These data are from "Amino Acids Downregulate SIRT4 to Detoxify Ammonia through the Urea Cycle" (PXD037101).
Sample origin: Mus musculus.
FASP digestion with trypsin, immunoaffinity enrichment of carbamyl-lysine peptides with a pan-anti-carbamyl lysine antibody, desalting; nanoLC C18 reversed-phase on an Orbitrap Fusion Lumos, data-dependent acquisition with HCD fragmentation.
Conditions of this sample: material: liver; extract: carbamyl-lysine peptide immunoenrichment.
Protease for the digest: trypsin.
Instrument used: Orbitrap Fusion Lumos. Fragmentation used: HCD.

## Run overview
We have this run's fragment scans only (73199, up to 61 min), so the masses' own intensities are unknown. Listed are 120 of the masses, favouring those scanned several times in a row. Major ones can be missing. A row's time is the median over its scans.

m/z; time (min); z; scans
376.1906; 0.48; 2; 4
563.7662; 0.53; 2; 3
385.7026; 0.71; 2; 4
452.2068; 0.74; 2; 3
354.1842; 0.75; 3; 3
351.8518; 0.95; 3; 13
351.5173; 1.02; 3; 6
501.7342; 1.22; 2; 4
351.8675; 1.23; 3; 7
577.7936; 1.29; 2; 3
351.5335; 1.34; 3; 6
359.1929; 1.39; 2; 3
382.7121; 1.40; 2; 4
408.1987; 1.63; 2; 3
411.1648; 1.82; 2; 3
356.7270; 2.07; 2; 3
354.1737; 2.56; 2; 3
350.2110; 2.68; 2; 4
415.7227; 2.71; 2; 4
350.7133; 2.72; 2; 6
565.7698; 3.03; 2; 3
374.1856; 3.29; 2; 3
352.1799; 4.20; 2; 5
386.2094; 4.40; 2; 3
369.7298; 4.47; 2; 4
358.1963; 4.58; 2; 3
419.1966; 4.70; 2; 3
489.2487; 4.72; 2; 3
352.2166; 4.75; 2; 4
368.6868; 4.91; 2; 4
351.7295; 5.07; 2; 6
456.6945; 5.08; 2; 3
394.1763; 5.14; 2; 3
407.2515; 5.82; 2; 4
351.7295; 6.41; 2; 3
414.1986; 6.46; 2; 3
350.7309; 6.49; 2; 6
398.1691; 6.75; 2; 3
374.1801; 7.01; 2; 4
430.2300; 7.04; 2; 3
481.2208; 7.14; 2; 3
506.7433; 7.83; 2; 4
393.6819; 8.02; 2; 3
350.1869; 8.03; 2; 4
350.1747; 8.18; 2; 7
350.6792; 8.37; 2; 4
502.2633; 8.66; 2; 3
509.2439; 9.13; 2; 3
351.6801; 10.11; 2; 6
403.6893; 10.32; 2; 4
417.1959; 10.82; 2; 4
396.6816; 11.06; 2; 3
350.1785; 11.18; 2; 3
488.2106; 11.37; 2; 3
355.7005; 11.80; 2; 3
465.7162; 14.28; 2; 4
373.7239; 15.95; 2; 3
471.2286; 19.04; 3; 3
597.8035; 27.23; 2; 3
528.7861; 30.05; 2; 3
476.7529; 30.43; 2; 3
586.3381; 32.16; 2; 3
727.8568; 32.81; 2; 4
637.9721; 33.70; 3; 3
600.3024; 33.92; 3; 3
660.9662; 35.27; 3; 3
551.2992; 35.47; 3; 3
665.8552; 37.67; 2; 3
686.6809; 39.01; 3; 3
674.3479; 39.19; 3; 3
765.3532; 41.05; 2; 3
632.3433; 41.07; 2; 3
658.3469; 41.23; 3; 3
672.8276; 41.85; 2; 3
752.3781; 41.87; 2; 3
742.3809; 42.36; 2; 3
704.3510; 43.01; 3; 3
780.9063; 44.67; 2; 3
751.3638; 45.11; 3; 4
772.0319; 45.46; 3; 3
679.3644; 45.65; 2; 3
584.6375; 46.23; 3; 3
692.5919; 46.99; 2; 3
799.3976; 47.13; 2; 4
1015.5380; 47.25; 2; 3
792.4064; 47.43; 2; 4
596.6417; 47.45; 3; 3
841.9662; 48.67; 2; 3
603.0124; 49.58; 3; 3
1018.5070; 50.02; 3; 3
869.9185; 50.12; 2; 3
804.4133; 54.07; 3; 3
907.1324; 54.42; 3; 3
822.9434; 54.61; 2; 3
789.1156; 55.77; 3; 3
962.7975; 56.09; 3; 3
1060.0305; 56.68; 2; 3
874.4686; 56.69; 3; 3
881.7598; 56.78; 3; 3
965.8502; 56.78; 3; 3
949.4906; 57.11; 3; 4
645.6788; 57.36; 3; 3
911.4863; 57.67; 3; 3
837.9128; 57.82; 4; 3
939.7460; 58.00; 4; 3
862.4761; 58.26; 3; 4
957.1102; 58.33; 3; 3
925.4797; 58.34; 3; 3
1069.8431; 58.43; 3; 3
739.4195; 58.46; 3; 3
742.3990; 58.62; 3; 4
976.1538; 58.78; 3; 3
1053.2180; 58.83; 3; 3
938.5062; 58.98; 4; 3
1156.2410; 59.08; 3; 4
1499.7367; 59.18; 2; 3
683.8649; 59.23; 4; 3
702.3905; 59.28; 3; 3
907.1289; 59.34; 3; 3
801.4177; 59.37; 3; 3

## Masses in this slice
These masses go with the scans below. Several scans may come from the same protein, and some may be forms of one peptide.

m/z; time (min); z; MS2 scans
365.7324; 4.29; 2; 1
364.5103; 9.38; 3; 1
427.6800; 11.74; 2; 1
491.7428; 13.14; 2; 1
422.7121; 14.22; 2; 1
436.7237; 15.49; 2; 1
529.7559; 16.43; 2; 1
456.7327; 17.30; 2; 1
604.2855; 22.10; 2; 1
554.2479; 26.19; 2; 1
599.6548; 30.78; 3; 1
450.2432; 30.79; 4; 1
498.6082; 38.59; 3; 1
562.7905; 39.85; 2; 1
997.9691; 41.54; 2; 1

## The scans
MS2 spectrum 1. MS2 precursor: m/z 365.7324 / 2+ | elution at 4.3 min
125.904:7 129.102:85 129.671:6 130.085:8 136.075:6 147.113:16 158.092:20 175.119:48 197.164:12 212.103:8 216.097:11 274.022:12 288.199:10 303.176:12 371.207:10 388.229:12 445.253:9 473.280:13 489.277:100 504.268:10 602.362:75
Putative peptide: KLTGGVR
Posterior probability: 0.90
Annotation: 158.092 -> y1-17, 175.119 -> y1, 216.097 -> internal TGG, 371.207 -> y4-17, 388.229 -> y4, 489.277 -> y5, 602.362 -> y6

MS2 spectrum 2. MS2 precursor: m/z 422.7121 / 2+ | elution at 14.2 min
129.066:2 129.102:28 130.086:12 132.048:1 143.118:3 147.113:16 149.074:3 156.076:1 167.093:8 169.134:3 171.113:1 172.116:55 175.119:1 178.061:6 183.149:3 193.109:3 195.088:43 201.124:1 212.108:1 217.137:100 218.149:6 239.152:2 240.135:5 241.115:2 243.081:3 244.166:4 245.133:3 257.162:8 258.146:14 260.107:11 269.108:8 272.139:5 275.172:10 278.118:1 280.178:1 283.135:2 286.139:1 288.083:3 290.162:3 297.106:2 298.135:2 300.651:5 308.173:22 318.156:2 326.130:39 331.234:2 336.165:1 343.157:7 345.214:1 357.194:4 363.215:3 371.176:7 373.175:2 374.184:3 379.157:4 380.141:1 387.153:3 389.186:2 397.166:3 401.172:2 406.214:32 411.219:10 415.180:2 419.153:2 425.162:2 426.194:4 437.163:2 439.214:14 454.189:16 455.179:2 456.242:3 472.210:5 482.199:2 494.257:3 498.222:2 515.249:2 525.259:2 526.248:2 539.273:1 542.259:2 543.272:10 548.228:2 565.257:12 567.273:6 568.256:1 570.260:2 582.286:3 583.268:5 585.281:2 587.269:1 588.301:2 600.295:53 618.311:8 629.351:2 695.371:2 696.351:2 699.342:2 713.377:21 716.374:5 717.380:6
Putative peptide: MIGHMQK
Posterior probability: 0.99
Annotation: 129.102 -> y1-18, 130.086 -> y1-17, 143.118 -> internal IG-28, 147.113 -> y1, 167.093 -> internal GH-28, 171.113 -> internal IG, 195.088 -> internal GH, 217.137 -> a2, 241.115 -> internal HM-28, 245.133 -> b2, 257.162 -> y2-18, 258.146 -> y2-17, 260.107 -> internal MQ, 269.108 -> internal HM, 272.139 -> y4^2+, 275.172 -> y2, 300.651 -> y5^2+, 308.173 -> internal IGH, 326.130 -> internal GHM, 357.194 -> y6^2+, 389.186 -> y3-17, 397.166 -> internal HMQ, 406.214 -> y3, 411.219 -> a4, 439.214 -> b4, 454.189 -> internal GHMQ, 525.259 -> y4-18, 526.248 -> y4-17, 542.259 -> a5, 543.272 -> y4, 570.260 -> b5, 583.268 -> y5-17, 600.295 -> y5, 696.351 -> y6-17, 713.377 -> y6

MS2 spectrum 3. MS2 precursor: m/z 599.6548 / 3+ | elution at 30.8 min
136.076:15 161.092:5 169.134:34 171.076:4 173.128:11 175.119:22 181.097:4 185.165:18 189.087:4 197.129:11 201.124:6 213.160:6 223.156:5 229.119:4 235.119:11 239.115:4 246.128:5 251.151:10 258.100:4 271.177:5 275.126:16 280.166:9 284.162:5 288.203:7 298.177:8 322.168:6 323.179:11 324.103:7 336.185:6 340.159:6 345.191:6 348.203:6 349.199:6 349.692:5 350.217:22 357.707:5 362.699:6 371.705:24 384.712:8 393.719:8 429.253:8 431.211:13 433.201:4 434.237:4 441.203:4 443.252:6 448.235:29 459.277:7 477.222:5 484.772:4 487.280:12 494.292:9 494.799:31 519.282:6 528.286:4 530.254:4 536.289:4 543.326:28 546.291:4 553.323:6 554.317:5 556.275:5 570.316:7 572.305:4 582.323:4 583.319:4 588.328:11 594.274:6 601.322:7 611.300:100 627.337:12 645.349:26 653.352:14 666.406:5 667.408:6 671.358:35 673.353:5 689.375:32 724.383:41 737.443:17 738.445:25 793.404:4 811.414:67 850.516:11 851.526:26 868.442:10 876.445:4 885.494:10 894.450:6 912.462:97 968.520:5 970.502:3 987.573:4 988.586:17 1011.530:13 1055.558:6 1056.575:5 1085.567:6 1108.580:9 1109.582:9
Putative peptide: VIHHTTPVTSLYC(cam)LR
Posterior probability: 0.99
Annotation: 136.076 -> imm(Y), 161.092 -> internal TS-28, 169.134 -> internal PV-28, 171.076 -> internal TS-18, 173.128 -> internal VT-28, 175.119 -> y1, 185.165 -> a2, 189.087 -> internal TS, 197.129 -> internal PV, 201.124 -> internal VT, 213.160 -> b2, 223.156 -> internal IH-28, 239.115 -> internal HT, 251.151 -> internal IH, 271.177 -> y2-17, 275.126 -> internal HH, 280.166 -> internal TPV-18, 288.203 -> y2, 298.177 -> internal TPV, 324.103 -> internal YC(cam), 336.185 -> b6-18^2+, 340.159 -> internal HTT, 345.191 -> b6^2+, 350.217 -> b3, 362.699 -> y5^2+, 384.712 -> b7-18^2+, 393.719 -> b7^2+, 431.211 -> y3-17, 443.252 -> b8^2+, 448.235 -> y3, 477.222 -> internal HHTT, 484.772 -> b9-18^2+, 487.280 -> b4, 528.286 -> b10-18^2+, 570.316 -> b5-18, 588.328 -> b5, 594.274 -> y4-17, 611.300 -> y4, 671.358 -> b6-18, 689.375 -> b6, 724.383 -> y5, 793.404 -> y6-18, 811.414 -> y6, 885.494 -> b8, 894.450 -> y7-18, 912.462 -> y7, 1011.530 -> y8, 1055.558 -> b10-18, 1108.580 -> y9, 1109.582 -> y9 M+1

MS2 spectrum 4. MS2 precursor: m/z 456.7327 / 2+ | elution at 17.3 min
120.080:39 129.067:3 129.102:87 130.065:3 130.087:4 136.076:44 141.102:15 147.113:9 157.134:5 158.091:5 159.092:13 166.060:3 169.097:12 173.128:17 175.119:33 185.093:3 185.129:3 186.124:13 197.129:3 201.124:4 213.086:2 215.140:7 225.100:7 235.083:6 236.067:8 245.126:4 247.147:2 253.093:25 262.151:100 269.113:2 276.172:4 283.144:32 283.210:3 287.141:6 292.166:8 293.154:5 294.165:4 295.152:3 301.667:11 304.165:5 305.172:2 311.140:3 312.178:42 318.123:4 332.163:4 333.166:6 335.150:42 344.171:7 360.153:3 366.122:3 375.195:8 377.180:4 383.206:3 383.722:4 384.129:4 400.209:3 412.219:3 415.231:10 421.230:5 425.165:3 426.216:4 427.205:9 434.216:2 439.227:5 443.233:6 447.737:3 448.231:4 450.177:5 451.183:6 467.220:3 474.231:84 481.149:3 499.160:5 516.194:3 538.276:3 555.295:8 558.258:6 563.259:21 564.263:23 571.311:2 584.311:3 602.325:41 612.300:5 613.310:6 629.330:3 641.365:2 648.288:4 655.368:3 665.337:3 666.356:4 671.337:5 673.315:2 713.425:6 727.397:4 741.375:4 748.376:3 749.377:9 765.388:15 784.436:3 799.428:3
Putative peptide: FYKPDSR
Posterior probability: 0.99
Annotation: 120.080 -> imm(F), 136.076 -> imm(Y), 158.091 -> y1-17, 175.119 -> y1, 185.093 -> internal PD-28, 213.086 -> internal PD, 245.126 -> y2-17, 262.151 -> y2, 283.144 -> a2, 292.166 -> internal YK, 293.154 -> y5-17^2+, 301.667 -> y5^2+, 311.140 -> b2, 360.153 -> y3-17, 377.180 -> y3, 474.231 -> y4, 584.311 -> y5-18, 602.325 -> y5, 765.388 -> y6

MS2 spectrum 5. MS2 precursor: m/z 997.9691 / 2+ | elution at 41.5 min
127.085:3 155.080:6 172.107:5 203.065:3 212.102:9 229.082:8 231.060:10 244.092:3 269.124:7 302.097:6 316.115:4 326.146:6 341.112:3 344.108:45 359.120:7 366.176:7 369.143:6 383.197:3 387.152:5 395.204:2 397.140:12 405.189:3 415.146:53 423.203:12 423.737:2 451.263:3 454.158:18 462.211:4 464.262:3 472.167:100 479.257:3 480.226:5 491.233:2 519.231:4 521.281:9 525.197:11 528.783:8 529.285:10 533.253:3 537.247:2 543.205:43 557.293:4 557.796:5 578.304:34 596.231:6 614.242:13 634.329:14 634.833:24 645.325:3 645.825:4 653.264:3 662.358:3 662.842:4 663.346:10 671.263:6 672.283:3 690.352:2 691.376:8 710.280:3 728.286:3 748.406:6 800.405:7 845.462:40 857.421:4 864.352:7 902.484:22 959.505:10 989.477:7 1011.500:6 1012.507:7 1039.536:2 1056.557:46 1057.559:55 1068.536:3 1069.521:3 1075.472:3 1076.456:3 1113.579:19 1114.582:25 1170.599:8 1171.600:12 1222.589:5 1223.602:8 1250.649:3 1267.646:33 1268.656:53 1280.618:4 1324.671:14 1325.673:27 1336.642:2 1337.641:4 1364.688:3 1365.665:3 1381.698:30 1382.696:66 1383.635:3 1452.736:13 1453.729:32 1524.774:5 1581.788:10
Putative peptide: GGPGGPGGPGGPMGRMGGRGGDR with an M+1 precursor
Posterior probability: 0.40
Annotation: 212.102 -> b3, 269.124 -> b4, 326.146 -> b5, 395.204 -> a6, 405.189 -> b6-18, 423.203 -> b6, 462.211 -> b7-18, 480.226 -> b7, 519.231 -> b8-18, 537.247 -> b8

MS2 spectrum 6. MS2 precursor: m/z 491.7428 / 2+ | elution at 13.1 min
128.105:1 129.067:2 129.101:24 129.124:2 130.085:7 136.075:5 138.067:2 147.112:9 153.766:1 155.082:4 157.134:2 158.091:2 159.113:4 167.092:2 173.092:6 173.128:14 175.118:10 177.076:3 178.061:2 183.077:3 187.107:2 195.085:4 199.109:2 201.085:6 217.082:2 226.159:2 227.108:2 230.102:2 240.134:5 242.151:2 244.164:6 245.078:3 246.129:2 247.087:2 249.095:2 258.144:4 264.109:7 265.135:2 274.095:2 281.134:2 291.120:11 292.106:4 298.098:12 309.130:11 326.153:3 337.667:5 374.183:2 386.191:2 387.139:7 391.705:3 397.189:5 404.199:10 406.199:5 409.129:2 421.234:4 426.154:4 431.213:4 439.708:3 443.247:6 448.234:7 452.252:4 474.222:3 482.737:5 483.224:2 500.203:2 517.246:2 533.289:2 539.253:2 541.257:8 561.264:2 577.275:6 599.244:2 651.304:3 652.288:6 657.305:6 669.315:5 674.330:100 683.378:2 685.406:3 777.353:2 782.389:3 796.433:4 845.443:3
Putative peptide: EALQHC(cam)PK
Posterior probability: 0.99
Annotation: 129.101 -> y1-18, 130.085 -> y1-17, 147.112 -> y1, 173.092 -> a2, 183.077 -> b2-18, 201.085 -> b2, 244.164 -> y2, 391.705 -> y6^2+, 404.199 -> y3, 482.737 -> p-18^2+, 483.224 -> p-17^2+, 541.257 -> y4, 652.288 -> y5-17, 669.315 -> y5, 782.389 -> y6

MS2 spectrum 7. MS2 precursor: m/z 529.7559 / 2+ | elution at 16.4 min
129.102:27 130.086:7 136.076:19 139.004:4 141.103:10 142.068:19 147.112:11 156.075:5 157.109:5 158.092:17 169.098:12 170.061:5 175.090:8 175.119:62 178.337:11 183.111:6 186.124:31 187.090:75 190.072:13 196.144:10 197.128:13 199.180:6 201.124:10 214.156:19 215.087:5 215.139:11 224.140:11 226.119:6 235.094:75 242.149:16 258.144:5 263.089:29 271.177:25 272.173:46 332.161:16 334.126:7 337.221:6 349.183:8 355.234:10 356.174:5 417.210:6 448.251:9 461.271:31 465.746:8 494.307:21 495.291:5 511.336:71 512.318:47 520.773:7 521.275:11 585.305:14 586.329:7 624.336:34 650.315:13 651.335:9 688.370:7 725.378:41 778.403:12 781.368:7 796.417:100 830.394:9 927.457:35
Putative peptide: MMATYK(cam)EK
Posterior probability: 0.75
Annotation: 129.102 -> y1-18, 130.086 -> y1-17, 136.076 -> imm(Y), 147.112 -> y1, 235.094 -> a2, 258.144 -> y2-18, 263.089 -> b2, 334.126 -> b3, 461.271 -> y3, 521.275 -> internal ATYK(cam), 624.336 -> y4, 725.378 -> y5, 778.403 -> y6-18, 796.417 -> y6, 927.457 -> y7

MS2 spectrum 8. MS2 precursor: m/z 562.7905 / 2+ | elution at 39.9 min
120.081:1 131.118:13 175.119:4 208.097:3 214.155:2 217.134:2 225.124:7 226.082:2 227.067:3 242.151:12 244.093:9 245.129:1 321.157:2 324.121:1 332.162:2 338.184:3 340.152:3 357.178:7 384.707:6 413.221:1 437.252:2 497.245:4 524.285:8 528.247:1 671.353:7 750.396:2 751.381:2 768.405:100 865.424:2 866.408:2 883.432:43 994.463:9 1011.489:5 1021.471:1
Putative peptide: LQDPFSVYR
Posterior probability: 0.99
Annotation: 120.081 -> imm(F), 175.119 -> y1, 214.155 -> a2, 217.134 -> internal PF-28, 225.124 -> b2-17, 242.151 -> b2, 244.093 -> internal QD, 245.129 -> internal PF, 321.157 -> y2-17, 332.162 -> internal PFS, 338.184 -> y2, 340.152 -> b3-17, 357.178 -> b3, 384.707 -> y6^2+, 437.252 -> y3, 497.245 -> y8-18^2+, 524.285 -> y4, 671.353 -> y5, 750.396 -> y6-18, 751.381 -> y6-17, 768.405 -> y6, 865.424 -> y7-18, 866.408 -> y7-17, 883.432 -> y7, 994.463 -> y8-17, 1011.489 -> y8

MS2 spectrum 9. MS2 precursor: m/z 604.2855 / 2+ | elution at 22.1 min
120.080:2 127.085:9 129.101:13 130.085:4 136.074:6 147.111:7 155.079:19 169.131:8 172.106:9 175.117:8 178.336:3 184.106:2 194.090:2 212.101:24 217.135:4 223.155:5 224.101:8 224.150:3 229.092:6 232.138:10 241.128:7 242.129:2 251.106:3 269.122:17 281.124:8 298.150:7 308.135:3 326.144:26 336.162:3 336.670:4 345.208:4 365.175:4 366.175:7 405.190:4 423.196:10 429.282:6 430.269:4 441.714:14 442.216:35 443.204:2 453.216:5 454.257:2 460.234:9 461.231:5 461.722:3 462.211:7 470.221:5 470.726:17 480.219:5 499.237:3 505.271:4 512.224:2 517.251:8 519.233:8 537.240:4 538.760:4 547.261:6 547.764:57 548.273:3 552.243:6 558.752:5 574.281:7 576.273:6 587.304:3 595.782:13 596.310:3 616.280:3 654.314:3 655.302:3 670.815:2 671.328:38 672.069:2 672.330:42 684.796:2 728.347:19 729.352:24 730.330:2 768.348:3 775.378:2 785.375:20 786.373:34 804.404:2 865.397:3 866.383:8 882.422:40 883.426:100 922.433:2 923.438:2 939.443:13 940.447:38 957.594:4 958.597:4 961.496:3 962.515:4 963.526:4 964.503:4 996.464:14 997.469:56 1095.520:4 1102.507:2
Putative peptide: GGPGGPGGPGGPMGR
Posterior probability: 0.99
Annotation: 175.117 -> y1, 184.106 -> a3, 194.090 -> b3-18, 212.101 -> b3, 232.138 -> y2, 241.128 -> a4, 269.122 -> b4, 298.150 -> a5, 308.135 -> b5-18, 326.144 -> b5, 366.175 -> internal PGGPG, 405.190 -> b6-18, 423.196 -> b6, 441.714 -> y10^2+, 443.204 -> y4-17, 460.234 -> y4, 462.211 -> b7-18, 470.221 -> y11^2+, 480.219 -> b7, 517.251 -> y5, 519.233 -> b8-18, 537.240 -> b8, 547.261 -> y13^2+, 574.281 -> y6, 616.280 -> b9-18, 671.328 -> y7, 728.347 -> y8, 730.330 -> b11-18, 768.348 -> y9-17, 785.375 -> y9, 865.397 -> y10-17, 882.422 -> y10, 939.443 -> y11, 996.464 -> y12

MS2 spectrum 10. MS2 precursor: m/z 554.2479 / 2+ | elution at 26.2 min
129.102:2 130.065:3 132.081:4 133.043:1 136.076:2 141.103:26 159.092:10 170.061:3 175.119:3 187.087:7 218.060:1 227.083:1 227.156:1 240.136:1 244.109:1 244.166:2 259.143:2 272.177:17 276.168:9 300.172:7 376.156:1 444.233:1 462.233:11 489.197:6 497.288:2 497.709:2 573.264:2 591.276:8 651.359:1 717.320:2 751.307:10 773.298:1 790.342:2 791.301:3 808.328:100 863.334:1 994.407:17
Putative peptide: LWGC(cam)EGETR
Posterior probability: 0.99
Annotation: 133.043 -> imm(C(cam)), 159.092 -> imm(W), 175.119 -> y1, 218.060 -> internal GC(cam), 244.109 -> internal WG, 259.143 -> y2-17, 272.177 -> a2, 276.168 -> y2, 300.172 -> b2, 376.156 -> y6^2+, 462.233 -> y4, 489.197 -> y8-17^2+, 497.709 -> y8^2+, 573.264 -> y5-18, 591.276 -> y5, 751.307 -> y6, 791.301 -> y7-17, 808.328 -> y7, 994.407 -> y8

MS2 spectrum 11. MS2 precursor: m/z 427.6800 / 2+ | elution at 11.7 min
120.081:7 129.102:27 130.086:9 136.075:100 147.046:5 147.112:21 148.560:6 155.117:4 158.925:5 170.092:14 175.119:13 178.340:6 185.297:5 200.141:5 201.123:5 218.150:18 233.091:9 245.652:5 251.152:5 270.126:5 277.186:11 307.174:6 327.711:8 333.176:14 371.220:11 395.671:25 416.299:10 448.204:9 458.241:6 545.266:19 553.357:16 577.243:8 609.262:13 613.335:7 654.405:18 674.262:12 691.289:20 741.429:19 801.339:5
Putative peptide: YNEDDAK
Posterior probability: 0.99
Annotation: 129.102 -> y1-18, 130.086 -> y1-17, 136.075 -> imm(Y), 147.112 -> y1, 200.141 -> y2-18, 201.123 -> y2-17, 218.150 -> y2, 333.176 -> y3, 448.204 -> y4, 577.243 -> y5, 674.262 -> y6-17, 691.289 -> y6

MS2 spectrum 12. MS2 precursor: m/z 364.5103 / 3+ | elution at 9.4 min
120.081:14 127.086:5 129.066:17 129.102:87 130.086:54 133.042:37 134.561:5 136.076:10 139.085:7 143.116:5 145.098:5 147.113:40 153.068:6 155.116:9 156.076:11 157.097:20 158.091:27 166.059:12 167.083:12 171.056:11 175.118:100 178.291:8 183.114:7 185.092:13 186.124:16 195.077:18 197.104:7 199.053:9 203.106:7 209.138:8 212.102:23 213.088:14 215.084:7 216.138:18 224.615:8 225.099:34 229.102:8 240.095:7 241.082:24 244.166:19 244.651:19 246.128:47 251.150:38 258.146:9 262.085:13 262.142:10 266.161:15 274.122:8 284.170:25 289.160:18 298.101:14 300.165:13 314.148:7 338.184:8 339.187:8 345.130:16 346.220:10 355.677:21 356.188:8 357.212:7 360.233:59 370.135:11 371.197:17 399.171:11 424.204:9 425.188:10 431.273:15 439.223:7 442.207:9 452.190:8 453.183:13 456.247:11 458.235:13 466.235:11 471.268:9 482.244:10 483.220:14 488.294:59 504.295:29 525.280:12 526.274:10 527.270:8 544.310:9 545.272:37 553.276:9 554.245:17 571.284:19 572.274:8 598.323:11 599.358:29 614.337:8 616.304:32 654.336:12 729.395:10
Putative peptide: TTC(cam)LASSSHK
Posterior probability: 0.99
Annotation: 129.102 -> y1-18, 130.086 -> y1-17, 133.042 -> imm(C(cam)), 147.113 -> y1, 185.092 -> b2-18, 203.106 -> b2, 266.161 -> y2-18, 284.170 -> y2, 356.188 -> y7-18^2+, 371.197 -> y3, 458.235 -> y4, 545.272 -> y5, 616.304 -> y6, 729.395 -> y7

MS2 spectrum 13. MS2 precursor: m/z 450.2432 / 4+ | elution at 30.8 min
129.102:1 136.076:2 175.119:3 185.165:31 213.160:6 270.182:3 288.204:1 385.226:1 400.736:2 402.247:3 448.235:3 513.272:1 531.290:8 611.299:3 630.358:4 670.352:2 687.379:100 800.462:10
Putative peptide: VIHHTTPVTSLYC(cam)LR with an M+1 precursor
Posterior probability: 0.90
Annotation: 136.076 -> imm(Y), 175.119 -> y1, 185.165 -> a2, 213.160 -> b2, 288.204 -> y2, 448.235 -> y3, 611.299 -> y4

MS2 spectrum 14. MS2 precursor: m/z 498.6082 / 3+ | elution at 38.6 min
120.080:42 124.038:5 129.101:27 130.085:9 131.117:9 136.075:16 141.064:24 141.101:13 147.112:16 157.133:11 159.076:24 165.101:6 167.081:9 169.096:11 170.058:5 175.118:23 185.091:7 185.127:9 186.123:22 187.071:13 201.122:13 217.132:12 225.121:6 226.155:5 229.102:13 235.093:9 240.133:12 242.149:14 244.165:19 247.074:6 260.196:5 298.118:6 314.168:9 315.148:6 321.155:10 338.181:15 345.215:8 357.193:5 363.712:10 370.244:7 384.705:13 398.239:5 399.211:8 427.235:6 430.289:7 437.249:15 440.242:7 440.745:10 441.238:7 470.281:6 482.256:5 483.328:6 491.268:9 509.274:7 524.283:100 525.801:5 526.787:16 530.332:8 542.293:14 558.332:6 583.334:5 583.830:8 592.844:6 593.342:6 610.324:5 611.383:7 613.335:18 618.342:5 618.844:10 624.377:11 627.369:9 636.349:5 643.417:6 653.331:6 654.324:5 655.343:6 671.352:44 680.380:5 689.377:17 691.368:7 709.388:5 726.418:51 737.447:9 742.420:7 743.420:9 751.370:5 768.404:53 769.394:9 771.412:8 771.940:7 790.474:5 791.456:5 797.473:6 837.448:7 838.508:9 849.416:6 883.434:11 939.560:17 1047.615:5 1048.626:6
Relative to scan 8, the neutral mass is about 369.24 Da heavier. Shared peaks include that scan's y1, y2, y3, y4, y5, y6, y6^2+ and y7. Moved by the same mass: scan 8's b2 to 611.383 (b5 here), b3 to 726.418 (b6 here).
Putative peptide: LAK(cam)LQDPFSVYR
Posterior probability: 0.80
Also possible: (cam)-LAKLQDPFSVYR (prob. 0.10)
Annotation under the best match: 120.080 -> imm(F), 136.075 -> imm(Y), 157.133 -> a2, 175.118 -> y1, 185.127 -> b2, 321.155 -> y2-17, 338.181 -> y2, 363.712 -> b6^2+, 370.244 -> b3, 384.705 -> y6^2+, 437.249 -> y3, 483.328 -> b4, 524.283 -> y4, 542.293 -> internal K(cam)LQD, 611.383 -> b5, 653.331 -> y5-18, 654.324 -> y5-17, 655.343 -> y10^2+, 671.352 -> y5, 709.388 -> b6-17, 726.418 -> b6, 751.370 -> y6-17, 768.404 -> y6, 883.434 -> y7

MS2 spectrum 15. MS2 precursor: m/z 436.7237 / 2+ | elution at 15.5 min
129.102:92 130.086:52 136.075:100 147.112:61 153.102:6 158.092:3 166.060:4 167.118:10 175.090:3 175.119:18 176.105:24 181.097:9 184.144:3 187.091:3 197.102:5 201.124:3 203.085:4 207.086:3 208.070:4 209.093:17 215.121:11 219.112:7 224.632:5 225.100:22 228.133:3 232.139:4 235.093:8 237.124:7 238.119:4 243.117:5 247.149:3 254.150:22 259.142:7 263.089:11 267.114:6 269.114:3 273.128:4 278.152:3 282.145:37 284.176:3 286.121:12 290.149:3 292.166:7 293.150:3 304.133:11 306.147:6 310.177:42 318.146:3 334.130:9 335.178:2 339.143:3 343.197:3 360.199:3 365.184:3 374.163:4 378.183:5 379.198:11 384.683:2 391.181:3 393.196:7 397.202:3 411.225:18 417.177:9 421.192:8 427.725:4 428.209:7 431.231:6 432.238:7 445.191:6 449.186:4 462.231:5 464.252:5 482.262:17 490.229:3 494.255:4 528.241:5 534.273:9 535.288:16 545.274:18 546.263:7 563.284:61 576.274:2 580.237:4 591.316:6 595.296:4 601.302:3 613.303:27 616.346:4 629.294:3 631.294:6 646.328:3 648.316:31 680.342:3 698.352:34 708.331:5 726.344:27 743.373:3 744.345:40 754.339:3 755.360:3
Putative peptide: KMMATYK
Posterior probability: 0.99
Annotation: 129.102 -> y1-18, 130.086 -> y1-17, 136.075 -> imm(Y), 147.112 -> y1, 243.117 -> b2-17, 286.121 -> internal MAT-18, 292.166 -> y2-18, 293.150 -> y2-17, 304.133 -> internal MAT, 310.177 -> y2, 391.181 -> b3, 411.225 -> y3, 428.209 -> p-17^2+, 445.191 -> b4-17, 464.252 -> y4-18, 482.262 -> y4, 595.296 -> y5-18, 613.303 -> y5, 744.345 -> y6

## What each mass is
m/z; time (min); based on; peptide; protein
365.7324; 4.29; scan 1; KLTGGVR; UPF0688 protein C1orf174 homolog (Q80WR5)
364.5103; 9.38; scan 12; TTC(cam)LASSSHK; UPF0688 protein C1orf174 homolog (Q80WR5)
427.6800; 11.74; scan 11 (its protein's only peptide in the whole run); YNEDDAK; Arih1 (rests on one peptide)
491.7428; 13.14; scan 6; EALQHC(cam)PK; Agxt
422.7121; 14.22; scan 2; MIGHMQK; Agxt
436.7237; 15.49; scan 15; KMMATYK; Sdhb
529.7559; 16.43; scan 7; MMATYK(cam)EK (uncertain); Sdhb, if the peptide is right
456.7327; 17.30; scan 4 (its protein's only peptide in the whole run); FYKPDSR; Mrpl3 (rests on one peptide)
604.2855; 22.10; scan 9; GGPGGPGGPGGPMGR; Ewsr1
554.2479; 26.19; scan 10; LWGC(cam)EGETR; Agxt
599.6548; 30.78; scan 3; VIHHTTPVTSLYC(cam)LR; Agxt
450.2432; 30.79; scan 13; VIHHTTPVTSLYC(cam)LR with an M+1 precursor; Agxt
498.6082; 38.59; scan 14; LAK(cam)LQDPFSVYR (site uncertain); Sdhb
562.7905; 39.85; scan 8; LQDPFSVYR; Sdhb
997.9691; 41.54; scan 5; GGPGGPGGPGGPMGRMGGRGGDR with an M+1 precursor (only a guess); Ewsr1, if the peptide is right

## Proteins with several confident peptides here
- Scans 1 and 12: 2 peptides of UPF0688 protein C1orf174 homolog (Q80WR5). These scans cover residues 5-11 and 40-49 of its 230 residues.
- Scans 2, 3, 6, 10 and 13: 4 peptides of Alanine--glyoxylate aminotransferase (Agxt, O35423). These scans cover residues 67-73, 272-295 and 404-411 of its 414 residues.
- Scans 8, 14 and 15: 3 peptides of Succinate dehydrogenase [ubiquinone] iron-sulfur subunit, mitochondrial (Sdhb, Q9CQA3). These scans cover residues 233-244 and 270-276 of its 282 residues. Scan 7 may belong here too.